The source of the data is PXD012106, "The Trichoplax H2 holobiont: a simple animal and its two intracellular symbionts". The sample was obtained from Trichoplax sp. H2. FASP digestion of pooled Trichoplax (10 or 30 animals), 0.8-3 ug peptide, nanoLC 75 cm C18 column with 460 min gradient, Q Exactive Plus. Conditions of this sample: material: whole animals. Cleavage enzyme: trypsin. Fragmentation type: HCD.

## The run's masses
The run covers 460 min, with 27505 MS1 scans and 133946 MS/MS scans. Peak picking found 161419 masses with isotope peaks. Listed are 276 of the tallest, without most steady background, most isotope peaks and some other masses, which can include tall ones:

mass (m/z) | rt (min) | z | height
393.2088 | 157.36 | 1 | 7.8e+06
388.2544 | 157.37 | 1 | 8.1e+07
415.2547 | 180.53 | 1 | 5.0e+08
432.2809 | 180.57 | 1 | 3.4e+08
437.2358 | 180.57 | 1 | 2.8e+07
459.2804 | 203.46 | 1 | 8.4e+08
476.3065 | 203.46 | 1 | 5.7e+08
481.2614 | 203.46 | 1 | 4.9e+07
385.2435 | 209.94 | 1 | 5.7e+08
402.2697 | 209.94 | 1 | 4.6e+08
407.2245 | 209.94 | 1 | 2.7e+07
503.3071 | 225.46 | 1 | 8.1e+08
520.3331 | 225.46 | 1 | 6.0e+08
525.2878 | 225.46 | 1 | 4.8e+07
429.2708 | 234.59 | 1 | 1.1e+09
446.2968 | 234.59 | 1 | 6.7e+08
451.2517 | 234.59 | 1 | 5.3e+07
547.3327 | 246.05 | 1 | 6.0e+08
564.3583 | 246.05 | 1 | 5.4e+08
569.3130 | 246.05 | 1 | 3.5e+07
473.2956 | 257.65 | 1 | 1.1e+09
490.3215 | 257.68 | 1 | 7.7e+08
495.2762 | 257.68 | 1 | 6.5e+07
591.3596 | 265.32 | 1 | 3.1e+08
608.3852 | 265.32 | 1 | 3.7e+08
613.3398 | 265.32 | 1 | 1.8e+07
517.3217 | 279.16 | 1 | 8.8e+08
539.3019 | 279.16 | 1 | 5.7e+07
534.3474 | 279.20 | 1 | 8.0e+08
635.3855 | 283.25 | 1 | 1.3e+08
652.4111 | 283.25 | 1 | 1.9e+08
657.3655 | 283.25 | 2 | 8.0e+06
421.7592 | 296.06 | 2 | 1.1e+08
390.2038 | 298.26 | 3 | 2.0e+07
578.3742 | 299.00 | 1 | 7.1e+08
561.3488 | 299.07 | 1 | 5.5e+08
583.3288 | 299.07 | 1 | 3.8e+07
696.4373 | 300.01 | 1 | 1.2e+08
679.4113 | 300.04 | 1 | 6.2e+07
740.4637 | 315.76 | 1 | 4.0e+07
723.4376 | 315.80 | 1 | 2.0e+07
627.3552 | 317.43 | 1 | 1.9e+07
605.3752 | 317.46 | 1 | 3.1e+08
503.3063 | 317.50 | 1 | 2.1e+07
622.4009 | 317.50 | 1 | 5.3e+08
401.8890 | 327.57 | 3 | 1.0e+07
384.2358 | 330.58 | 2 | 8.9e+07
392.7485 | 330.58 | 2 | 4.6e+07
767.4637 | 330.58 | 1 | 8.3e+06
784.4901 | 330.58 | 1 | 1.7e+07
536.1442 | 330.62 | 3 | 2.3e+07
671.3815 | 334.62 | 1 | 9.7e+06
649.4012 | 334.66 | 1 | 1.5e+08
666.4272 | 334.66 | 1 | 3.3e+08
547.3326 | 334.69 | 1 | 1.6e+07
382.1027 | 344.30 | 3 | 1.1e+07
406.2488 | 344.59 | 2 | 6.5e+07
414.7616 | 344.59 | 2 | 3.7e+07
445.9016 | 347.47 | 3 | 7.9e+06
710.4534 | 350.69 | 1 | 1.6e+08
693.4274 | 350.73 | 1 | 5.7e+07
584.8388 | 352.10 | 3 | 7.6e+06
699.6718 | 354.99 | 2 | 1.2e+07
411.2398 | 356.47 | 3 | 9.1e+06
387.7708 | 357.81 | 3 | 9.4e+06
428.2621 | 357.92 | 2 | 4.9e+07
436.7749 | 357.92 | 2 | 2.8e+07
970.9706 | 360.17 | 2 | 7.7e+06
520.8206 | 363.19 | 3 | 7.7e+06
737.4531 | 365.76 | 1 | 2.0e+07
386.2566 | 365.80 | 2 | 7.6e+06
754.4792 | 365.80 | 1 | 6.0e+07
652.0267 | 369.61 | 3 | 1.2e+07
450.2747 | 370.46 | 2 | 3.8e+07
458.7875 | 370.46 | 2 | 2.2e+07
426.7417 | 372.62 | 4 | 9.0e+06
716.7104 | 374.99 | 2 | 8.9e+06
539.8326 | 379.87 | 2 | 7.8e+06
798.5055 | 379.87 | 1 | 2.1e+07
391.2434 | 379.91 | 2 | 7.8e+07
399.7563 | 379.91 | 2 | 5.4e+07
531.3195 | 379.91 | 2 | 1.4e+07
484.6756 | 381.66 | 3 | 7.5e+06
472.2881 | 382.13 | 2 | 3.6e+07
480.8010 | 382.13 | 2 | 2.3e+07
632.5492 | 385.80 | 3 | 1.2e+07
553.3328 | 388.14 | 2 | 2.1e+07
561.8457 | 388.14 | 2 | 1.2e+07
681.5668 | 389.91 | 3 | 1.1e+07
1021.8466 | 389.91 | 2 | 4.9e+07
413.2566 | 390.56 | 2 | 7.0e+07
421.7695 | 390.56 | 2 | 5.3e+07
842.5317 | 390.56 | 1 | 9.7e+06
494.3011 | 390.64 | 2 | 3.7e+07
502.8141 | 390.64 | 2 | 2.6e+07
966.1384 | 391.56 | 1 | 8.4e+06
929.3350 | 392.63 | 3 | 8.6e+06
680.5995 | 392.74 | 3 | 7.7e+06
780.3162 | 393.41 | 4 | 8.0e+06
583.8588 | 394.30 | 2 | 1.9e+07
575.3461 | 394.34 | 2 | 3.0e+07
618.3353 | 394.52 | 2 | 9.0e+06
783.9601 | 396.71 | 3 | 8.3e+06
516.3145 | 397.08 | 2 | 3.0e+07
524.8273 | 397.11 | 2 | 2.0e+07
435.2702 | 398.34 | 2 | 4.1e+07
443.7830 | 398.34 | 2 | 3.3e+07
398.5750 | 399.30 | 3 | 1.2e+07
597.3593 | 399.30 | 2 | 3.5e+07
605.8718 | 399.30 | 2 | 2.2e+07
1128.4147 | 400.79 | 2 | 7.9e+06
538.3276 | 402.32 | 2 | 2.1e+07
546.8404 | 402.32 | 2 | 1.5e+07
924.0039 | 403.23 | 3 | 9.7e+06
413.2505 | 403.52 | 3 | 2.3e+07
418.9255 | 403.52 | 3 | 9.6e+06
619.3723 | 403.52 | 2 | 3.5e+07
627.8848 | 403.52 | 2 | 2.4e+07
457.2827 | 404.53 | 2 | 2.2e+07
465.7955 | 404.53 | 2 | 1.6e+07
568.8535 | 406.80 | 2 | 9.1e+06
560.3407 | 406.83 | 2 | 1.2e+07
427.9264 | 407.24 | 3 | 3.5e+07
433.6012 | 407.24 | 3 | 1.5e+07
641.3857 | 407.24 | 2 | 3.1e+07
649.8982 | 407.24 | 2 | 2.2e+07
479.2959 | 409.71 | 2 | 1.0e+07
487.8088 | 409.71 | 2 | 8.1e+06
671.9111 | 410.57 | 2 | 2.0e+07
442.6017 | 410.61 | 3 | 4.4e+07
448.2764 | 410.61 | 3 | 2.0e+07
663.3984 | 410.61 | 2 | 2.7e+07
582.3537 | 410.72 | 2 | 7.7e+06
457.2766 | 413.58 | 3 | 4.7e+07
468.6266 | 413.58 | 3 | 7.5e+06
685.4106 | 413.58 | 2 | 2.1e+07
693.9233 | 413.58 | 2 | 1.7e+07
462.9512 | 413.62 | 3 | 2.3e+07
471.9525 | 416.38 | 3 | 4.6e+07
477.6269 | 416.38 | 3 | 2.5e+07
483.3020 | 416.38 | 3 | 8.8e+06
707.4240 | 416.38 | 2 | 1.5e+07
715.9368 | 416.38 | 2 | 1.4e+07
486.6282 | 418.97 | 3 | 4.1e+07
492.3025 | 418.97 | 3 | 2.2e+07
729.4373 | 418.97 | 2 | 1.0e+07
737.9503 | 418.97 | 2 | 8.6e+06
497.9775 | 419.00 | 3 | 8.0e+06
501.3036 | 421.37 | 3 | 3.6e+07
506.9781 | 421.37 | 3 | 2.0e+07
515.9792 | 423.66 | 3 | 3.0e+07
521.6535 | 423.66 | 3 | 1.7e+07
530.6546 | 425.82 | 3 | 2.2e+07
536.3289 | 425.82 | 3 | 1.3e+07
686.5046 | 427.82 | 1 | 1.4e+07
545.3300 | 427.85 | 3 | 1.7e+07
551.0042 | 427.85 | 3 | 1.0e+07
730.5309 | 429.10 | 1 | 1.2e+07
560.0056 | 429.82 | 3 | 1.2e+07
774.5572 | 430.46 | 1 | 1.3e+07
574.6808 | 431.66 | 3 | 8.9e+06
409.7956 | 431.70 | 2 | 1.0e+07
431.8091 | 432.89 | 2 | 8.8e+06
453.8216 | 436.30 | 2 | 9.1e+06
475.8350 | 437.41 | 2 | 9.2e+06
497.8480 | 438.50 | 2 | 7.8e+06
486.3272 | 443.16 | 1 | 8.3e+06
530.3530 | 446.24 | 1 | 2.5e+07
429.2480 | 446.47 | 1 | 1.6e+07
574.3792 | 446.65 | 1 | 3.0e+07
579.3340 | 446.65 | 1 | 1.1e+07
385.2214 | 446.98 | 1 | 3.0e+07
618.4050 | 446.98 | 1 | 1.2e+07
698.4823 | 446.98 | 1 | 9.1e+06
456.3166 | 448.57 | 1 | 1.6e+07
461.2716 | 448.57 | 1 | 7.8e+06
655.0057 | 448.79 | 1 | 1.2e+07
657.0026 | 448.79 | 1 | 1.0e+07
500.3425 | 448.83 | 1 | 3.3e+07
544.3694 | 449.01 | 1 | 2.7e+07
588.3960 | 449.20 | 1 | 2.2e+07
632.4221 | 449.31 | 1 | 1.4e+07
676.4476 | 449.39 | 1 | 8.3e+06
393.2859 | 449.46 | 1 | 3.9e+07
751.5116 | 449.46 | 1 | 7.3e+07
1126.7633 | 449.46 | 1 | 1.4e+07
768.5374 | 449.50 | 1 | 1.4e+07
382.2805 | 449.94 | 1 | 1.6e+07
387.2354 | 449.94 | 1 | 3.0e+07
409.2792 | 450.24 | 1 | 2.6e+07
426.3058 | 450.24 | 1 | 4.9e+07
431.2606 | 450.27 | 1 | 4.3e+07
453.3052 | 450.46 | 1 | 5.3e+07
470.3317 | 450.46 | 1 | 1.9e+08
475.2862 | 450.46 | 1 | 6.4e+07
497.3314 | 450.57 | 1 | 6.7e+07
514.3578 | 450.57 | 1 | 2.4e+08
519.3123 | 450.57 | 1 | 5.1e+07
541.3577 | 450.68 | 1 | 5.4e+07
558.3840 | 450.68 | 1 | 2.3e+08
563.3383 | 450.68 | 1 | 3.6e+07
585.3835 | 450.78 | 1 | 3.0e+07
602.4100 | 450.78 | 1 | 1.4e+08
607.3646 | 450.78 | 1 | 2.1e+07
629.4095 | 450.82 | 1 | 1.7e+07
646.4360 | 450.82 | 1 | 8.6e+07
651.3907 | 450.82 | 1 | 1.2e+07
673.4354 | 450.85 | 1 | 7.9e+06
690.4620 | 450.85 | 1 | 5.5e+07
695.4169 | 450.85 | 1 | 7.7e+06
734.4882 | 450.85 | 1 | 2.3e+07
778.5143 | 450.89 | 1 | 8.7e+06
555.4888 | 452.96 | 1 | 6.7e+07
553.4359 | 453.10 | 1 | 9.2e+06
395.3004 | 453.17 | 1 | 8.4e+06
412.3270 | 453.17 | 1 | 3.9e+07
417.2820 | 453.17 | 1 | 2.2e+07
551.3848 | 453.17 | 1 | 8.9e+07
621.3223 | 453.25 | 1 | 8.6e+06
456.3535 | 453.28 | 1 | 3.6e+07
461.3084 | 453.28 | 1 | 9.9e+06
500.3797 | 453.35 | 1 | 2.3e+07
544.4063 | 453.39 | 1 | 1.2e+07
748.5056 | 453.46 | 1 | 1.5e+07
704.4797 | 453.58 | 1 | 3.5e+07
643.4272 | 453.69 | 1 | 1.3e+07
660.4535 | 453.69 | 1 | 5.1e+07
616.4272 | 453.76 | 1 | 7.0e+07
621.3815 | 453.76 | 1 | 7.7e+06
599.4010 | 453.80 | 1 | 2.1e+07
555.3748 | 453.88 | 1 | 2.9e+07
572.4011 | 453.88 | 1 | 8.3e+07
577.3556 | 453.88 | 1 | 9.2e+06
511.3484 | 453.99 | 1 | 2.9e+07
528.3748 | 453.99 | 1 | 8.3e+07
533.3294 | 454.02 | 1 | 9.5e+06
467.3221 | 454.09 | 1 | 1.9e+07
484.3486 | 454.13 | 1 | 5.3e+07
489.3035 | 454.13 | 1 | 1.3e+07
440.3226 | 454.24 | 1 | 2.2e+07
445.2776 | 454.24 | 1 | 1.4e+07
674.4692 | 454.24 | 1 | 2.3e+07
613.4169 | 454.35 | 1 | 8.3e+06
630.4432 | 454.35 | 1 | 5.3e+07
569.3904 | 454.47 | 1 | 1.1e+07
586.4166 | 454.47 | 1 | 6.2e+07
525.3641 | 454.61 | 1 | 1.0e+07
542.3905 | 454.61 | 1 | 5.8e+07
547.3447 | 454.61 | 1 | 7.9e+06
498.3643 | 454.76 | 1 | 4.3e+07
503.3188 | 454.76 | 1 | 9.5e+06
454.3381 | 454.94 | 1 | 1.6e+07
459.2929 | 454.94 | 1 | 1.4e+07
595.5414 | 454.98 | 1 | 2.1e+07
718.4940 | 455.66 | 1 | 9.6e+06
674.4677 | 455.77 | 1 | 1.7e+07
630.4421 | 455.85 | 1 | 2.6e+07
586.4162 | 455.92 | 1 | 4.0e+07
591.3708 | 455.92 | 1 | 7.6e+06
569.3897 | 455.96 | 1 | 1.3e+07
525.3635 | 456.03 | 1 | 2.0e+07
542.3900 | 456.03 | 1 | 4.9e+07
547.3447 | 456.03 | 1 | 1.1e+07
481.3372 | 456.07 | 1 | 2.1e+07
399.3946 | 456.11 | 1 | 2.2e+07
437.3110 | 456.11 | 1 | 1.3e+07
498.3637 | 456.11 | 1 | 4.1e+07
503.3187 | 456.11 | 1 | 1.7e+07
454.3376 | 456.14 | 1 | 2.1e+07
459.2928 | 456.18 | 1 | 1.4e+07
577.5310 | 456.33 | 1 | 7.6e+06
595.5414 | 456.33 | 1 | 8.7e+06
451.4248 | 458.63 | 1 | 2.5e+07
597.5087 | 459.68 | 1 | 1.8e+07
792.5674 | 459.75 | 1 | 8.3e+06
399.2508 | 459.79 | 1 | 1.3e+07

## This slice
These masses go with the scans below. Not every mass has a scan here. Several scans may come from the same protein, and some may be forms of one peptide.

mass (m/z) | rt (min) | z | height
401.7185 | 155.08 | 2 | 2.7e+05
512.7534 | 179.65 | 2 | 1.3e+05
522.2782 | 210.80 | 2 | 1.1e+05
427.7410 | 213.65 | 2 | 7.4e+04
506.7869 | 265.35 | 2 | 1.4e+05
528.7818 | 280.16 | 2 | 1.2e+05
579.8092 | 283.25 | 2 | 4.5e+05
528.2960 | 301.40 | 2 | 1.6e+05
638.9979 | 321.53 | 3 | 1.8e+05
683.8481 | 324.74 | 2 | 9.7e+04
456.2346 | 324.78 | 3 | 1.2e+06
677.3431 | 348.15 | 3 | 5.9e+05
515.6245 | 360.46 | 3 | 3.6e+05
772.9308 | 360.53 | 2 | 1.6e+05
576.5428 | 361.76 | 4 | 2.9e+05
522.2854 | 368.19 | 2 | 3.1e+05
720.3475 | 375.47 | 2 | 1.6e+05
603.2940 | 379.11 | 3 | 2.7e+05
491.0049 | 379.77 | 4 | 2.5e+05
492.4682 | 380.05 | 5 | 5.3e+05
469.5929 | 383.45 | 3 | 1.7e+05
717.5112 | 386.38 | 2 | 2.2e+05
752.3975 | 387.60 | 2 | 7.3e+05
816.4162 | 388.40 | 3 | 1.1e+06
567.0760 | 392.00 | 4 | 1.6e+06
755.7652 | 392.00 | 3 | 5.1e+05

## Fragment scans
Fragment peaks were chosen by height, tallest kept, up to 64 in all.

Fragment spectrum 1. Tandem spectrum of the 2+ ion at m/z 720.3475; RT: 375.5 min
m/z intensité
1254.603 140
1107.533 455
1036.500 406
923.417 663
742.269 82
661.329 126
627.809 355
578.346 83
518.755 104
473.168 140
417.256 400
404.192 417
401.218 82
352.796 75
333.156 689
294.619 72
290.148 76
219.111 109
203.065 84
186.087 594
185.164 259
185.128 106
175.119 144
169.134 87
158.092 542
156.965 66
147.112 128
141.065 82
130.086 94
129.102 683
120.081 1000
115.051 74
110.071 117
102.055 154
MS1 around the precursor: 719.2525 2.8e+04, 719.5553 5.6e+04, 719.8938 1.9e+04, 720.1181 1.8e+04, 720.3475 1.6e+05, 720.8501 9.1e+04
Candidate: NAFALFDEDGKGR (0.99)
Source protein: EF-hand domain-containing protein (TRIADDRAFT_38442, B3SB79, Trichoplax adhaerens)
What each peak is:
| m/z | ion |
|---|---|
| 120.081 | imm(F) |
| 333.156 | b3 |
| 923.417 | y8 |
| 186.087 | b2 |
| 158.092 | a2 |
| 1107.533 | y10 |
| 404.192 | b4 |
| 1036.500 | y9 |
| 417.256 | y4 |
| 627.809 | y11 2+ |
| 102.055 | imm(E) |
| 175.119 | y1 |
| 1254.603 | y11 |
| 661.329 | y6 |
| 219.111 | internal AF |
| 185.128 | internal AL |
| 518.755 | y9 2+ |
| 290.148 | internal AFA |

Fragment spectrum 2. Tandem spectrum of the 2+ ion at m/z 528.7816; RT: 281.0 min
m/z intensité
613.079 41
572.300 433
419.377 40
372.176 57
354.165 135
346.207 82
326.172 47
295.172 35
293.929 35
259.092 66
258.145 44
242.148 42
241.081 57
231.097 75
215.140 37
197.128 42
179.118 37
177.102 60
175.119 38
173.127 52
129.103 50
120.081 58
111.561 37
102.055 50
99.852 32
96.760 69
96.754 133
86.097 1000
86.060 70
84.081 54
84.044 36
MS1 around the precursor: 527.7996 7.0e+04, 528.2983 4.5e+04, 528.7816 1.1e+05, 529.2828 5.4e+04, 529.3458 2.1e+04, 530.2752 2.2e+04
Candidate: EELLPEAQK (0.70); other (0.30)
Source protein: Enoyl-CoA delta isomerase 1, mitochondrial (TRIADDRAFT_60851, B3S9B9, Trichoplax adhaerens), if the peptide is right
What each peak is:
| m/z | ion |
|---|---|
| 86.097 | imm(L/I) |
| 572.300 | y5 |
| 354.165 | b3-H2O |
| 346.207 | y3 |
| 231.097 | a2 |
| 259.092 | b2 |
| 372.176 | b3 |
| 241.081 | b2-H2O |
| 84.081 | imm(K-NH3) |
| 129.103 | y1-H2O |
| 102.055 | a1 |
| 258.145 | y2-NH3 |
| 84.044 | imm(E-H2O) |

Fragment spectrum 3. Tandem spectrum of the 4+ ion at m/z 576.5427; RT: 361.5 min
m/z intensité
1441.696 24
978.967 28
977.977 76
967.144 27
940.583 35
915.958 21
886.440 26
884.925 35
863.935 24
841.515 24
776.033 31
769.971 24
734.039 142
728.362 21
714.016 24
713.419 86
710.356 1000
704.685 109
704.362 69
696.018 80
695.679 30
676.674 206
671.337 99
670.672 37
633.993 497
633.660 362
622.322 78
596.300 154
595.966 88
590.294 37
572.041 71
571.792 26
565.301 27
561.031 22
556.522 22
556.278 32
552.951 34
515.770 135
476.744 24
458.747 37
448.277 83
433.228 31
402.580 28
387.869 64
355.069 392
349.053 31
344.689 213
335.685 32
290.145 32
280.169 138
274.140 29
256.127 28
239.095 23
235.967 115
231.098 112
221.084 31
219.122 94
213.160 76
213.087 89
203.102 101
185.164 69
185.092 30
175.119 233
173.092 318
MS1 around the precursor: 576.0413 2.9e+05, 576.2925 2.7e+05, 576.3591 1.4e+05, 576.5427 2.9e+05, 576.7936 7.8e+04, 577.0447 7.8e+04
Candidate: TATEIEREQNVNLDELRDR picked at isotope +2 (0.99)
Source protein: Cytochrome b-c1 complex subunit Rieske, mitochondrial (TRIADDRAFT_24746, B3RVC6, Trichoplax adhaerens)
What each peak is:
| m/z | ion |
|---|---|
| 710.356 | y17 3+ |
| 633.993 | y15 3+ isotope |
| 633.660 | y15 3+ |
| 173.092 | b2 |
| 175.119 | y1 |
| 344.689 | y5 2+ |
| 676.674 | y16 3+ |
| 596.300 | y14 3+ isotope |
| 734.039 | y18 3+ |
| 280.169 | y4 2+ |
| 515.770 | y8 2+ |
| 231.098 | internal TE |
| 203.102 | internal TE-CO |
| 671.337 | b17 3+ |
| 213.087 | internal TE-H2O |
| 595.966 | y14 3+ |
| 622.322 | y10 2+ |
| 458.747 | y7 2+ |
| 884.925 | y14-NH3 2+ |
| 552.951 | y13 3+ |
| 335.685 | y5-H2O 2+ |
| 290.145 | y2 |
| 274.140 | b3 |
| 256.127 | b3-H2O |
| 565.301 | y9 2+ |

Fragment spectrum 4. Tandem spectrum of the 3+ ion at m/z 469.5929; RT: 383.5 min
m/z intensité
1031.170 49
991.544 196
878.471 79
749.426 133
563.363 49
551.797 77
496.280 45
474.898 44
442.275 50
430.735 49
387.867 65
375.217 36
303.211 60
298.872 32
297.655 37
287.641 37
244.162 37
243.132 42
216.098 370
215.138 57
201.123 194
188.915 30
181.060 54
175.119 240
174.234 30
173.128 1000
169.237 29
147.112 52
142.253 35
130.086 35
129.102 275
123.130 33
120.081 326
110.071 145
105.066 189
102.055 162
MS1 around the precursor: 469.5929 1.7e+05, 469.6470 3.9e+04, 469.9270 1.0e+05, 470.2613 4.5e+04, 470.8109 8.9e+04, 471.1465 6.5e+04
Candidate: SLSQIEGEFLKR (0.99)
Source protein: EF-hand domain-containing protein (TRIADDRAFT_54259, B3RRJ3, Trichoplax adhaerens)
What each peak is:
| m/z | ion |
|---|---|
| 173.128 | a2 |
| 216.098 | internal SQ |
| 120.081 | imm(F) |
| 175.119 | y1 |
| 991.544 | y8 |
| 201.123 | b2 |
| 102.055 | imm(E) |
| 749.426 | y6 |
| 878.471 | y7 |
| 551.797 | y9-NH3 2+ |
| 303.211 | y2 |
| 215.138 | internal IE-CO |
| 430.735 | y7-H2O 2+ |
| 563.363 | y4 |
| 496.280 | y8 2+ |
| 243.132 | internal IE |
| 375.217 | y6 2+ |

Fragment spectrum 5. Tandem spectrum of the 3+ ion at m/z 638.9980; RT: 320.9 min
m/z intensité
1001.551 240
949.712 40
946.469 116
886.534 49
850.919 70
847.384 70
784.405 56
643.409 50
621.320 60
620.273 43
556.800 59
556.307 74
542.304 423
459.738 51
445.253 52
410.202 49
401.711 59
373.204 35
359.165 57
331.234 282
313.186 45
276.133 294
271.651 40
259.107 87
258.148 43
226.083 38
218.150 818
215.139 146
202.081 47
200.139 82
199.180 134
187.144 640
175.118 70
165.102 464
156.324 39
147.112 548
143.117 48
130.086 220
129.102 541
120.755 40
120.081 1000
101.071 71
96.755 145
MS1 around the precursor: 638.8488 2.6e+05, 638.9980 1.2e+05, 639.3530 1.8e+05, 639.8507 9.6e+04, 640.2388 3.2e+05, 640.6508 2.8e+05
Candidate: TLPAAHDAGPISNQPGNVR (0.90)
Source protein: UBX domain-containing protein 4 (TRIADDRAFT_53813, B3RQ85, Trichoplax adhaerens)
What each peak is:
| m/z | ion |
|---|---|
| 187.144 | a2 |
| 542.304 | y5 |
| 215.139 | b2 |
| 101.071 | imm(Q) |
| 175.118 | y1 |
| 850.919 | y17 2+ |
| 784.405 | y7 |
| 445.253 | y4 |
| 271.651 | y5 2+ |

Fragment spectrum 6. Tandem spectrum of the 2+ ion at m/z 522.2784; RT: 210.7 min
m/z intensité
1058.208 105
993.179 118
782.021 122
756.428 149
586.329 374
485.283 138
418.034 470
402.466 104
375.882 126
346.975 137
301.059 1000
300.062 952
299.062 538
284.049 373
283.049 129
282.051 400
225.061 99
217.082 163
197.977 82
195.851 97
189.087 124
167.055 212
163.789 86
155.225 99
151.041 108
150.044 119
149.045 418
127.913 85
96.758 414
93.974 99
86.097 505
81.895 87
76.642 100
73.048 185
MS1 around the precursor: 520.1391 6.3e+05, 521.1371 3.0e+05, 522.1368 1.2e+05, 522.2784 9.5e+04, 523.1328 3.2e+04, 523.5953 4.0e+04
Candidate: SEAGITAAPAR (0.90)
Source protein: AP complex subunit sigma (TRIADDRAFT_30652, B3S7S0, Trichoplax adhaerens)
What each peak is:
| m/z | ion |
|---|---|
| 86.097 | imm(L/I) |
| 586.329 | y6 |
| 217.082 | b2 |
| 756.428 | y8 |
| 485.283 | y5 |
| 189.087 | a2 |

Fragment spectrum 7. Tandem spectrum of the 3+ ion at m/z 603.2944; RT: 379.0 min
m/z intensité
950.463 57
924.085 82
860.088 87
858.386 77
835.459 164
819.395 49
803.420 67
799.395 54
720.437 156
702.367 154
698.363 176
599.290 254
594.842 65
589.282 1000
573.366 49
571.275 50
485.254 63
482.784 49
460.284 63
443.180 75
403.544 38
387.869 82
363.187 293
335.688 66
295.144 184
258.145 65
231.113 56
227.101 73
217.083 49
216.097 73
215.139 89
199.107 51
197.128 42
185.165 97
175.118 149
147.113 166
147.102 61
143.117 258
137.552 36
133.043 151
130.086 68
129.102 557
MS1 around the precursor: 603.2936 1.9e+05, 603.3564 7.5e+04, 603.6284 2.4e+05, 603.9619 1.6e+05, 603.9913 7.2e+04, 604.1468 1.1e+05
Candidate: FSHINVC[Carbamidomethyl]FTIPESEK (0.99)
Source protein: Uncharacterized protein (TRIADDRAFT_63461, B3RIV0, Trichoplax adhaerens)
What each peak is:
| m/z | ion |
|---|---|
| 589.282 | y5 |
| 129.102 | y1-H2O |
| 363.187 | y3 |
| 599.290 | b5 |
| 295.144 | y5 2+ |
| 698.363 | b6 |
| 147.113 | y1 |
| 702.367 | y6 |
| 133.043 | imm(C(cam)) |
| 215.139 | internal TI |
| 858.386 | b7 |
| 443.180 | internal PESE |
| 227.101 | internal PE |
| 130.086 | y1-NH3 |
| 803.420 | y7 |
| 258.145 | y2-H2O |
| 485.254 | b4 |
| 199.107 | internal PE-CO |
| 571.275 | y5-H2O |
| 217.083 | internal ES |
| 197.128 | internal TI-H2O |

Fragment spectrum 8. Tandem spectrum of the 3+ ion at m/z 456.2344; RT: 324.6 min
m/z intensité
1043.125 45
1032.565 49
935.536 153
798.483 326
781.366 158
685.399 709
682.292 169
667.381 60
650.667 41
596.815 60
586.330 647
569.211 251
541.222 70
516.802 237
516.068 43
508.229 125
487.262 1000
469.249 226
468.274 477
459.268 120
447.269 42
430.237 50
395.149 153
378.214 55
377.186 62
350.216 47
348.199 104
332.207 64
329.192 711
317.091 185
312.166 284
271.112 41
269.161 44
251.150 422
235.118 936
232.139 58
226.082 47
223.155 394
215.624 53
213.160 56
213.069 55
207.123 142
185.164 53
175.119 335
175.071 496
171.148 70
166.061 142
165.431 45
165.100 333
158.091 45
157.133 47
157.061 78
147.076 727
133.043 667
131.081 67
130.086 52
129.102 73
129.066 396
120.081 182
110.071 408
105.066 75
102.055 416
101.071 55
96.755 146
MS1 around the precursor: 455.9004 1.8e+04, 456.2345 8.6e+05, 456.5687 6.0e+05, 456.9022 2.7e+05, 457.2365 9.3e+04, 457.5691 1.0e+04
Candidate: SSC[Carbamidomethyl]PHIVVGTPGR (0.99)
Source protein: RNA helicase (TRIADDRAFT_63649, B3RP53, Trichoplax adhaerens)
What each peak is:
| m/z | ion |
|---|---|
| 487.262 | y5 |
| 235.118 | internal PH |
| 147.076 | a2 |
| 329.192 | y3 |
| 685.399 | y7 |
| 133.043 | imm(C(cam)) |
| 586.330 | y6 |
| 175.071 | b2 |
| 468.274 | y9 2+ |
| 251.150 | internal HI |
| 110.071 | imm(H) |
| 223.155 | internal HI-CO |
| 175.119 | y1 |
| 165.100 | y3 2+ |
| 798.483 | y8 |
| 312.166 | y3-NH3 |
| 569.211 | b5 |
| 516.802 | y10 2+ |
| 469.249 | y5-H2O |
| 317.091 | b3-H2O |
| 682.292 | b6 |
| 781.366 | b7 |
| 395.149 | internal C[Carbamidomethyl]PH |
| 935.536 | y9 |
| 207.123 | internal PH-CO |
| 508.229 | internal C[Carbamidomethyl]PHI |
| 459.268 | y9-H2O 2+ |
| 348.199 | internal PHI |
| 157.061 | b2-H2O |
| 541.222 | a5 |
| 667.381 | y7-H2O |
| 596.815 | y11 2+ |
| 232.139 | y2 |
| 213.160 | internal IV |
| 185.164 | internal IV-CO |
| 215.624 | y4 2+ |
| 430.237 | y4 |
| 350.216 | internal HIV |
| 158.091 | y1-NH3 |
| 447.269 | internal PHIV |

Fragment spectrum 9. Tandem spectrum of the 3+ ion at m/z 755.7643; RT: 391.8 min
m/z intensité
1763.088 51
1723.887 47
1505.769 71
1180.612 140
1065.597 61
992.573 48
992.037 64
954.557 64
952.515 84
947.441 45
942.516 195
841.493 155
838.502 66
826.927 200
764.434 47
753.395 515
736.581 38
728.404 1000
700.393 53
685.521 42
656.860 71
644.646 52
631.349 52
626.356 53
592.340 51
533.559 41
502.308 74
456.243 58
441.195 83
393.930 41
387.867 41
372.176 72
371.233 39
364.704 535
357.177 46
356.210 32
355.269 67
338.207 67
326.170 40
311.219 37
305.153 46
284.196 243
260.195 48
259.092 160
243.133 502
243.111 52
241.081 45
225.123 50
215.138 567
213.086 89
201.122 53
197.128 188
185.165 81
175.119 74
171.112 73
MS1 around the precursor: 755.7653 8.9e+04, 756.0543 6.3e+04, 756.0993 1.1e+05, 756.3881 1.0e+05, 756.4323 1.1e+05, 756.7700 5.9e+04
Candidate: LGLVDQLVSKEELLPEAQKR (0.99)
Source protein: Enoyl-CoA delta isomerase 1, mitochondrial (TRIADDRAFT_60851, B3S9B9, Trichoplax adhaerens)
What each peak is:
| m/z | ion |
|---|---|
| 728.404 | y6 |
| 364.704 | y6 2+ |
| 284.196 | b3 |
| 841.493 | y7 |
| 502.308 | y4 |
| 175.119 | y1 |
| 171.112 | b2 |
| 372.176 | internal EEL |
| 838.502 | b8 |
| 954.557 | y8 |
| 1065.597 | y9-H2O |
| 456.243 | internal LVDQ |
| 626.356 | b6 |
| 631.349 | y5 |
| 357.177 | internal DQL |

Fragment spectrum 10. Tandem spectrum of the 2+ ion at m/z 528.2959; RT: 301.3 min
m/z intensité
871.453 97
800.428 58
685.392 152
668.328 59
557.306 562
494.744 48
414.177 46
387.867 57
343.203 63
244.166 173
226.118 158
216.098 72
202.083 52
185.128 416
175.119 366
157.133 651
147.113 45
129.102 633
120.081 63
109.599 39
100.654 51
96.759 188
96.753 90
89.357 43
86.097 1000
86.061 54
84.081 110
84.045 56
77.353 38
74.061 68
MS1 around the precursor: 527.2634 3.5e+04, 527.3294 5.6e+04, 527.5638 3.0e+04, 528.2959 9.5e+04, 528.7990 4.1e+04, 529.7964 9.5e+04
Candidate: AIADKPVADR (0.99)
Source protein: Peroxisomal bifunctional enzyme (TRIADDRAFT_63801, B3RQJ3, Trichoplax adhaerens)
What each peak is:
| m/z | ion |
|---|---|
| 86.097 | imm(L/I) |
| 157.133 | a2 |
| 557.306 | y5 |
| 185.128 | b2 |
| 175.119 | y1 |
| 685.392 | y6 |
| 84.081 | imm(K-NH3) |
| 871.453 | y8 |
| 343.203 | y6 2+ |
| 800.428 | y7 |

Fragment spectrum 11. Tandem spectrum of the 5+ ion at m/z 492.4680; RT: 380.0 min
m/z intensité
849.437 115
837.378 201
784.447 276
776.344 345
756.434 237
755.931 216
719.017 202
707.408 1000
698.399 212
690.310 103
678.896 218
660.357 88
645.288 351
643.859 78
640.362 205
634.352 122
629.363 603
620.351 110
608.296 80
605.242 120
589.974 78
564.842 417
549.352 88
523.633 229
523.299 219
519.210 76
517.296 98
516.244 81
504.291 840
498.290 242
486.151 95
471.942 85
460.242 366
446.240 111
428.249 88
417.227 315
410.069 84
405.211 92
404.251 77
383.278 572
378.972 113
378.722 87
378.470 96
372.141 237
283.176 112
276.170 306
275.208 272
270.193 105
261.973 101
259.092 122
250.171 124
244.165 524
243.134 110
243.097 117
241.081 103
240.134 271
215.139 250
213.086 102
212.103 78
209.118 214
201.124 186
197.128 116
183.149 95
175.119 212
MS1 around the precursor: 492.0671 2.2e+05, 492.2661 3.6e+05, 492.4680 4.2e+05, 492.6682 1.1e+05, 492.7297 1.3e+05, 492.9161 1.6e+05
Candidate: no peptide assigned

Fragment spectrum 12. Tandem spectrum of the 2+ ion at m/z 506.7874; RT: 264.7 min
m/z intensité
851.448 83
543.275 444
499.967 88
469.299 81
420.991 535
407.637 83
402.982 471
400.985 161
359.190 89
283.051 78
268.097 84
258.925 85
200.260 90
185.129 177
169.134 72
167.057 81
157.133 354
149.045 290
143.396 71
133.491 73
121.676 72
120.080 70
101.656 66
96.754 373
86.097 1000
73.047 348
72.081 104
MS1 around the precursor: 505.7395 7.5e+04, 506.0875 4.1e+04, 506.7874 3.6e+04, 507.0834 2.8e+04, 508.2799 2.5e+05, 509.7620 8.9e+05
Candidate: IASVVPSPDK (0.90)
Source protein: Peroxisomal bifunctional enzyme (TRIADDRAFT_63801, B3RQJ3, Trichoplax adhaerens)
What each peak is:
| m/z | ion |
|---|---|
| 86.097 | imm(L/I) |
| 543.275 | y5 |
| 157.133 | a2 |
| 185.129 | b2 |
| 72.081 | imm(V) |
| 359.190 | y3 |

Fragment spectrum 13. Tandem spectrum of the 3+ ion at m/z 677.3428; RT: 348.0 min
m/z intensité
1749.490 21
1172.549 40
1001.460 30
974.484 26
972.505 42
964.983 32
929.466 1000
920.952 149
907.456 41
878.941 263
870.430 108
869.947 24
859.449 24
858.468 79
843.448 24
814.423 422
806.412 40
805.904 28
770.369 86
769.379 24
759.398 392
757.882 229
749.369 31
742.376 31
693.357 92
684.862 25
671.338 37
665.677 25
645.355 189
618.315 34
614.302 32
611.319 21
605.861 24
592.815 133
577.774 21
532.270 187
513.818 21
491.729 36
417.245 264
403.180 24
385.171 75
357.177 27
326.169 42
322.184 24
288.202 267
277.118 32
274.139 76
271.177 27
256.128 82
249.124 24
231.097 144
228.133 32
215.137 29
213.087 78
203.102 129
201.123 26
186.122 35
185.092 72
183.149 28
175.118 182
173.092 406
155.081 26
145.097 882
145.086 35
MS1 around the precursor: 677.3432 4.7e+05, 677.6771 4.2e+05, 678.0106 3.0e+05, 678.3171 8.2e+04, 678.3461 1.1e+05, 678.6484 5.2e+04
Candidate: TATEIEREQNVNLDELR (0.99)
Source protein: Cytochrome b-c1 complex subunit Rieske, mitochondrial (TRIADDRAFT_24746, B3RVC6, Trichoplax adhaerens)
What each peak is:
| m/z | ion |
|---|---|
| 929.466 | y15 2+ |
| 145.097 | a2 |
| 814.423 | y13 2+ |
| 173.092 | b2 |
| 759.398 | y6 |
| 288.202 | y2 |
| 417.245 | y3 |
| 878.941 | y14 2+ |
| 757.882 | y12 2+ |
| 645.355 | y5 |
| 532.270 | y4 |
| 175.118 | y1 |
| 920.952 | y15-NH3 2+ |
| 231.097 | internal TE |
| 203.102 | internal TE-CO |
| 870.430 | y14-NH3 2+ |
| 693.357 | y11 2+ |
| 256.128 | b3-H2O |
| 858.468 | y7 |
| 213.087 | internal TE-H2O |
| 274.139 | b3 |
| 385.171 | b4-H2O |
| 972.505 | y8 |
| 1172.549 | b10 |
| 806.412 | y13-NH3 2+ isotope |
| 671.338 | parent-H2O 3+ |
| 228.133 | internal NL |
| 964.983 | y16 2+ |
| 742.376 | y6-NH3 |
| 749.369 | y12-NH3 2+ |
| 805.904 | y13-NH3 2+ |
| 271.177 | y2-NH3 |
| 155.081 | b2-H2O |
| 869.947 | y14-H2O 2+ |
| 403.180 | b4 |
| 577.774 | b10-H2O 2+ |

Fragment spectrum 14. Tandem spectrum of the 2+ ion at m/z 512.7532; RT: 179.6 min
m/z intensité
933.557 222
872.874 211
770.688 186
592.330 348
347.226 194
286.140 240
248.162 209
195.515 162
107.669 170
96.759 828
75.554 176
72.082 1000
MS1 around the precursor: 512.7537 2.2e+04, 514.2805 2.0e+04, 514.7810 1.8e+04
Candidate: ADVM[Oxidation]SASVTK (0.90)
Source protein: Uncharacterized protein (TRIADDRAFT_63461, B3RIV0, Trichoplax adhaerens)
What each peak is:
| m/z | ion |
|---|---|
| 72.082 | imm(V) |
| 592.330 | y6 |
| 286.140 | b3 |
| 248.162 | y2 |
| 347.226 | y3 |

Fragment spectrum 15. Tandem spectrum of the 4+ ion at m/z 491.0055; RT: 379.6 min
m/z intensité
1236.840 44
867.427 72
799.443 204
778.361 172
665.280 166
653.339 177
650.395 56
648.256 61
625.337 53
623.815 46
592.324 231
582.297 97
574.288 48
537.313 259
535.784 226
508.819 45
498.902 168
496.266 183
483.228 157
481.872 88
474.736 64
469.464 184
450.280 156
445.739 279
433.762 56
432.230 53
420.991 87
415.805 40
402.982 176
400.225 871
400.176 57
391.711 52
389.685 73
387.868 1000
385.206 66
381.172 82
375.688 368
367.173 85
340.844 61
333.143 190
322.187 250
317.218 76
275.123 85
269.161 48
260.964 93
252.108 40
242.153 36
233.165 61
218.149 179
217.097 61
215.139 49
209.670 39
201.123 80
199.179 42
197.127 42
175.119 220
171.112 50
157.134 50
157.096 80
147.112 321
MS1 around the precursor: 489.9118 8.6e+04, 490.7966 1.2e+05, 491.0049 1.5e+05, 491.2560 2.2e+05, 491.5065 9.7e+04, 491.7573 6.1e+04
Candidate: FNHHEILGVDPNRDVAK (0.99)
Source protein: Uncharacterized protein (TRIADDRAFT_63461, B3RIV0, Trichoplax adhaerens)
What each peak is:
| m/z | ion |
|---|---|
| 400.225 | y7 2+ |
| 147.112 | y1 |
| 592.324 | y11 2+ |
| 535.784 | y10 2+ |
| 799.443 | y7 |
| 333.143 | b5 2+ |
| 218.149 | y2 |
| 653.339 | internal PNRDVA |
| 778.361 | b6 |
| 665.280 | b5 |
| 483.228 | internal DPNR |
| 582.297 | internal PNRDV |
| 201.123 | y2-NH3 |
| 317.218 | y3 |
| 389.685 | b6 2+ |
| 385.206 | internal LGVD |
| 474.736 | b8 2+ |
| 648.256 | b5-NH3 |
| 391.711 | y7-NH3 2+ |

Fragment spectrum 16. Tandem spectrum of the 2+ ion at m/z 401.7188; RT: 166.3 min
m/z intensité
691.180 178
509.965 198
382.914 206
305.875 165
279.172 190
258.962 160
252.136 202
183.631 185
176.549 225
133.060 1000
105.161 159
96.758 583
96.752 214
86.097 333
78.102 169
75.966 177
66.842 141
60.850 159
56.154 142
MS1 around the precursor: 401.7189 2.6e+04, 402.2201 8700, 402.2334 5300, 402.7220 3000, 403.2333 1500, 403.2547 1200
Candidate: no peptide assigned

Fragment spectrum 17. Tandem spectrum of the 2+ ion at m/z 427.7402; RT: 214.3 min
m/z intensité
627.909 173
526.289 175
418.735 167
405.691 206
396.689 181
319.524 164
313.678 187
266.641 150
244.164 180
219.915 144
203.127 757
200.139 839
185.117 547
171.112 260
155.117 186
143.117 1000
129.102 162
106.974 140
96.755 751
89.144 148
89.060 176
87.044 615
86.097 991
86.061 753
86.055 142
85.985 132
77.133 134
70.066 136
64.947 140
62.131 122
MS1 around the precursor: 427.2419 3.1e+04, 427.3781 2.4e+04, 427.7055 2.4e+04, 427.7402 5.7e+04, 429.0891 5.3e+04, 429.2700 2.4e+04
Candidate: GLTGPNAPK (0.90)
Source protein: Peroxisomal bifunctional enzyme (TRIADDRAFT_63801, B3RQJ3, Trichoplax adhaerens)
What each peak is:
| m/z | ion |
|---|---|
| 143.117 | a2 |
| 86.097 | imm(L/I) |
| 171.112 | b2 |
| 244.164 | y2 |
| 526.289 | y5 |
| 418.735 | parent-H2O 2+ |
| 129.102 | y1-H2O |
| 70.066 | imm(P) |

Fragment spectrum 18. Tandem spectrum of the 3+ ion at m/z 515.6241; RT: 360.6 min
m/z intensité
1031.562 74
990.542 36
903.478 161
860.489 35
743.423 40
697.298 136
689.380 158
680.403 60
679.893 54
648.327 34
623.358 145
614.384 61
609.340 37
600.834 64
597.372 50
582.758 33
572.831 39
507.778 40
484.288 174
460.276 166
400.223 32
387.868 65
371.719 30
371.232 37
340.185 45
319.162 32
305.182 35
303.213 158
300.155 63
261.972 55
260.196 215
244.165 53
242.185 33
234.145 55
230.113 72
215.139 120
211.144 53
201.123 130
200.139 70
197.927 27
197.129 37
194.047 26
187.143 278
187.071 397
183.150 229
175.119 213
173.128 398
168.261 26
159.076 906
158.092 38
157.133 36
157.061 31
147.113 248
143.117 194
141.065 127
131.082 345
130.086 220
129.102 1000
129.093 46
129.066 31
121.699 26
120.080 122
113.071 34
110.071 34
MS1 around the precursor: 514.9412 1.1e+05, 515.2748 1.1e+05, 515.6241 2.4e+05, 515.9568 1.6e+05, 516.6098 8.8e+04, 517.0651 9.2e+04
Candidate: DALTIKDVTQAELK (0.99)
Source protein: Cupin-like domain-containing protein (TRIADDRAFT_64103, B3S1W2, Trichoplax adhaerens)
What each peak is:
| m/z | ion |
|---|---|
| 129.102 | y1-H2O |
| 159.076 | a2 |
| 187.071 | b2 |
| 147.113 | y1 |
| 130.086 | y1-NH3 |
| 260.196 | y2 |
| 460.276 | y4 |
| 903.478 | y8 |
| 689.380 | y6 |
| 623.358 | y11 2+ |
| 1031.562 | y9 |
| 300.155 | b3 |
| 679.893 | y12 2+ |
| 507.778 | y9-NH3 2+ |
| 572.831 | y10 2+ |
| 371.232 | y3-H2O |
| 242.185 | y2-H2O |

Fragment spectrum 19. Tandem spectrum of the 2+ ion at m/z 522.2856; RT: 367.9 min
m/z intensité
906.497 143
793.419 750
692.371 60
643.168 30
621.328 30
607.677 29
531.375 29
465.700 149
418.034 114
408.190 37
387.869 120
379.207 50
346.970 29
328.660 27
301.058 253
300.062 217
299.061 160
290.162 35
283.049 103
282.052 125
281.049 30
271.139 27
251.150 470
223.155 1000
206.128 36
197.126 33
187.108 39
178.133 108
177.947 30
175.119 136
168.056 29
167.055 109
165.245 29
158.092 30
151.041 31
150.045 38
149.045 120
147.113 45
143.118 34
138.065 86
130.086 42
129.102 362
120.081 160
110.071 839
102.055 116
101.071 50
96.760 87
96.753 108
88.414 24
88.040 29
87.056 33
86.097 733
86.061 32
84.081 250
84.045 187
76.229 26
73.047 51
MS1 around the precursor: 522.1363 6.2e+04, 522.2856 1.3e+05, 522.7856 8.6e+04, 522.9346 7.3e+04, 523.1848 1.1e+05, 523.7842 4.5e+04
Candidate: HITALEGFR (0.99)
Source protein: Peroxisomal bifunctional enzyme (TRIADDRAFT_63801, B3RQJ3, Trichoplax adhaerens)
What each peak is:
| m/z | ion |
|---|---|
| 223.155 | a2 |
| 110.071 | imm(H) |
| 793.419 | y7 |
| 86.097 | imm(L/I) |
| 251.150 | b2 |
| 84.045 | imm(E-H2O) |
| 120.081 | imm(F) |
| 906.497 | y8 |
| 175.119 | y1 |
| 102.055 | imm(E) |
| 692.371 | y6 |
| 379.207 | y3 |
| 158.092 | y1-NH3 |
| 621.328 | y5 |

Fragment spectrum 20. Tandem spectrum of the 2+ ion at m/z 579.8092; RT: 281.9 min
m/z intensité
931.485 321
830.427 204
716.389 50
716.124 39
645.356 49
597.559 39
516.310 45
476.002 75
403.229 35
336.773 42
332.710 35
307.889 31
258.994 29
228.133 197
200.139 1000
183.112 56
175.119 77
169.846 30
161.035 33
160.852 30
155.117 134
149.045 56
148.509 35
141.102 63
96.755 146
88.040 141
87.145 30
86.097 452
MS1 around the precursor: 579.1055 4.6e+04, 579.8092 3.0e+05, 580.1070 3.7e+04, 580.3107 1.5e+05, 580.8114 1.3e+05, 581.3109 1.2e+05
Candidate: NITNAEIVER (0.99)
Source protein: Peroxisomal bifunctional enzyme (TRIADDRAFT_63801, B3RQJ3, Trichoplax adhaerens)
What each peak is:
| m/z | ion |
|---|---|
| 200.139 | a2 |
| 86.097 | imm(L/I) |
| 931.485 | y8 |
| 830.427 | y7 |
| 228.133 | b2 |
| 175.119 | y1 |
| 716.389 | y6 |
| 645.356 | y5 |
| 516.310 | y4 |
| 403.229 | y3 |

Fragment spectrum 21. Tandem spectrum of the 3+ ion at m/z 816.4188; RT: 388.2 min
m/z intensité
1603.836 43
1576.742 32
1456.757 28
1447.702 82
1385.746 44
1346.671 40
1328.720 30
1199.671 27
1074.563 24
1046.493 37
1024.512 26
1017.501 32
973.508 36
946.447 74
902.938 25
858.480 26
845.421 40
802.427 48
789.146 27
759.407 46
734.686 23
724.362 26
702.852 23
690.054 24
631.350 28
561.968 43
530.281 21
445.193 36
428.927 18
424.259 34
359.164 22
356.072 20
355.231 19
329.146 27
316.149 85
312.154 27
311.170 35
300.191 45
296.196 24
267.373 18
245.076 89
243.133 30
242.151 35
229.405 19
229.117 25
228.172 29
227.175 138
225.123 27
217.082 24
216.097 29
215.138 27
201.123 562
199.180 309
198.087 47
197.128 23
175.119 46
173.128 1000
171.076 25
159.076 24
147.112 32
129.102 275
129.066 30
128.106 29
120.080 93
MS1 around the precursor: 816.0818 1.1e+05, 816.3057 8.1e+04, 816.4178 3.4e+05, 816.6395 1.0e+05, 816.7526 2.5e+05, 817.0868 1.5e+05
Candidate: SIVTDDNVFAGEILDVQEAQKR (0.99)
Source protein: Uncharacterized protein (TRIADDRAFT_56385, B3RXZ6, Trichoplax adhaerens)
What each peak is:
| m/z | ion |
|---|---|
| 173.128 | a2 |
| 201.123 | b2 |
| 199.180 | internal IL-CO |
| 227.175 | internal IL |
| 120.080 | imm(F) |
| 316.149 | internal VTD |
| 802.427 | y14 2+ |
| 175.119 | y1 |
| 759.407 | y6 |
| 300.191 | b3 |
| 1385.746 | y12 |
| 1603.836 | y14 |
| 973.508 | y8 |
| 129.066 | internal AG |
| 243.133 | internal EI |
| 1328.720 | y11 |
| 631.350 | y5 |
| 1456.757 | y13 |
| 329.146 | internal DNV |
| 215.138 | internal EI-CO |
| 1199.671 | y10 |
| 225.123 | internal EI-H2O |
| 858.480 | y7 |
| 229.117 | internal LD |
| 217.082 | internal TD |

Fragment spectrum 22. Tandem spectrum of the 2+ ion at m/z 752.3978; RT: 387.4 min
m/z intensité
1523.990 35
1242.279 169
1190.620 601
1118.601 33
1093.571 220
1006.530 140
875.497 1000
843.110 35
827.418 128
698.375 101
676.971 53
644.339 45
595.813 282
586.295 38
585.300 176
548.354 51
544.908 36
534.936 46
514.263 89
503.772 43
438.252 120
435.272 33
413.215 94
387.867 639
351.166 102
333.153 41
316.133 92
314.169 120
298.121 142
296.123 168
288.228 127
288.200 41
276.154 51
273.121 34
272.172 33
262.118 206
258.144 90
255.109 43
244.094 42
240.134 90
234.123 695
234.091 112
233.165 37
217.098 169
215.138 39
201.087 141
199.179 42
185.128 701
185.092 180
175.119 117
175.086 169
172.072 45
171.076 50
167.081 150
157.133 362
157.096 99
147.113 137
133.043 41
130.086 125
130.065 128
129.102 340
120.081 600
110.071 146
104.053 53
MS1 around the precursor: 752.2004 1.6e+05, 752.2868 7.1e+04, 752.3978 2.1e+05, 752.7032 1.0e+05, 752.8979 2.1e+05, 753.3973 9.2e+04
Candidate: LAEPSMPTELFLR (0.99)
Source protein: Uncharacterized protein (TRIADDRAFT_63461, B3RIV0, Trichoplax adhaerens)
What each peak is:
| m/z | ion |
|---|---|
| 875.497 | y7 |
| 185.128 | b2 |
| 1190.620 | y10 |
| 120.081 | imm(F) |
| 157.133 | a2 |
| 595.813 | y10 2+ |
| 1093.571 | y9 |
| 185.092 | internal PS |
| 167.081 | internal PS-H2O |
| 298.121 | internal PSM-H2O |
| 201.087 | internal AE |
| 1006.530 | y8 |
| 438.252 | y7 2+ |
| 314.169 | b3 |
| 175.119 | y1 |
| 157.096 | internal PS-CO |
| 316.133 | internal PSM |
| 104.053 | imm(M) |
| 548.354 | y4 |
| 503.772 | y8 2+ |
| 288.200 | y2 |
| 435.272 | y3 |

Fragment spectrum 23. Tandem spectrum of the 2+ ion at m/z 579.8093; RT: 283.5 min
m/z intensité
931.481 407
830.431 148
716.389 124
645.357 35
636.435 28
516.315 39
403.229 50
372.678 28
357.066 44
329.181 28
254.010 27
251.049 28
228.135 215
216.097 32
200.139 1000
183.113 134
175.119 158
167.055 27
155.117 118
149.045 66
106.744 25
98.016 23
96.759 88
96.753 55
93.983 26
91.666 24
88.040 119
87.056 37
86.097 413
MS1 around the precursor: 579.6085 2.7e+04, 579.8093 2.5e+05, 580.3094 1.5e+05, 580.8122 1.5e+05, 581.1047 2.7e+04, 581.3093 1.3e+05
Same precursor as scan 20, but 2 min later. Shared peaks include scan 20's b2, y1, y3, y4, y5, y6, y7 and y8.
Candidate: NITNAEIVER (0.99)
Source protein: Peroxisomal bifunctional enzyme (TRIADDRAFT_63801, B3RQJ3, Trichoplax adhaerens)
What each peak is:
| m/z | ion |
|---|---|
| 200.139 | a2 |
| 86.097 | imm(L/I) |
| 931.481 | y8 |
| 228.135 | b2 |
| 175.119 | y1 |
| 830.431 | y7 |
| 716.389 | y6 |
| 403.229 | y3 |
| 516.315 | y4 |
| 87.056 | a1 |
| 645.357 | y5 |
| 216.097 | internal TN |
| 329.181 | b3 |

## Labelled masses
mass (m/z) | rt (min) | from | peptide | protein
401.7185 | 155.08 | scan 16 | unassigned | -
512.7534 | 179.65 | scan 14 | ADVM[Oxidation]SASVTK | Uncharacterized protein (B3RIV0)
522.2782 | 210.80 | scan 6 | SEAGITAAPAR | AP complex subunit sigma (B3S7S0)
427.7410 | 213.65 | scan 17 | GLTGPNAPK | Peroxisomal bifunctional enzyme (B3RQJ3)
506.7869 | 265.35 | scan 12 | IASVVPSPDK | Peroxisomal bifunctional enzyme (B3RQJ3)
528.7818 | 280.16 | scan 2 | EELLPEAQK (uncertain) | Enoyl-CoA delta isomerase 1, mitochondrial (B3S9B9), if the peptide is right
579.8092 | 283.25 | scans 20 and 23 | NITNAEIVER | Peroxisomal bifunctional enzyme (B3RQJ3)
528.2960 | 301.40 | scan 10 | AIADKPVADR | Peroxisomal bifunctional enzyme (B3RQJ3)
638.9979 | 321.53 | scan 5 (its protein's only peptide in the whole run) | TLPAAHDAGPISNQPGNVR | UBX domain-containing protein 4 (B3RQ85) (rests on one peptide)
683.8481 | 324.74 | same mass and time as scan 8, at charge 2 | SSC[Carbamidomethyl]PHIVVGTPGR | RNA helicase (B3RP53)
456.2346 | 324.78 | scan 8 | SSC[Carbamidomethyl]PHIVVGTPGR | RNA helicase (B3RP53)
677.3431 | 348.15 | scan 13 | TATEIEREQNVNLDELR | Cytochrome b-c1 complex subunit Rieske, mitochondrial (B3RVC6)
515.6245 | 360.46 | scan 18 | DALTIKDVTQAELK | Cupin-like domain-containing protein (B3S1W2)
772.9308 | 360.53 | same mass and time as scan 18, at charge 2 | DALTIKDVTQAELK | Cupin-like domain-containing protein (B3S1W2)
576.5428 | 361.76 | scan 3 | TATEIEREQNVNLDELRDR picked at isotope +2 | Cytochrome b-c1 complex subunit Rieske, mitochondrial (B3RVC6)
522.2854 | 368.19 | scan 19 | HITALEGFR | Peroxisomal bifunctional enzyme (B3RQJ3)
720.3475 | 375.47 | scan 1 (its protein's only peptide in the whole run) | NAFALFDEDGKGR | EF-hand domain-containing protein (B3SB79) (rests on one peptide)
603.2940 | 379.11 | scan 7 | FSHINVC[Carbamidomethyl]FTIPESEK | Uncharacterized protein (B3RIV0)
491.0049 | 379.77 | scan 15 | FNHHEILGVDPNRDVAK | Uncharacterized protein (B3RIV0)
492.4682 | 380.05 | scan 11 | unassigned | -
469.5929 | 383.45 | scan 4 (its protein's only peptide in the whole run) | SLSQIEGEFLKR | EF-hand domain-containing protein (B3RRJ3) (rests on one peptide)
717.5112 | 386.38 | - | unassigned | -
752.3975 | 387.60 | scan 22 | LAEPSMPTELFLR | Uncharacterized protein (B3RIV0)
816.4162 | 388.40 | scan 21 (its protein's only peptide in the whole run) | SIVTDDNVFAGEILDVQEAQKR | Uncharacterized protein (B3RXZ6) (rests on one peptide)
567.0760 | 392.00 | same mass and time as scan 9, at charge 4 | LGLVDQLVSKEELLPEAQKR | Enoyl-CoA delta isomerase 1, mitochondrial (B3S9B9)
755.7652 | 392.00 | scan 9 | LGLVDQLVSKEELLPEAQKR | Enoyl-CoA delta isomerase 1, mitochondrial (B3S9B9)

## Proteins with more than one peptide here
- Scans 3 and 13: 2 peptides of Cytochrome b-c1 complex subunit Rieske, mitochondrial (TRIADDRAFT_24746, B3RVC6, Trichoplax adhaerens). These scans cover residues 107-125 of its 201 residues.
- Scans 7, 14, 15 and 22: 4 peptides of Uncharacterized protein (TRIADDRAFT_63461, B3RIV0, Trichoplax adhaerens). These scans cover residues 212-228, 283-297, 462-474 and 616-625 of its 718 residues.
- Scans 10, 12, 17, 19, 20 and 23: 5 peptides of Peroxisomal bifunctional enzyme (TRIADDRAFT_63801, B3RQJ3, Trichoplax adhaerens). These scans cover residues 151-159, 181-190, 388-397, 508-516 and 580-589 of its 689 residues.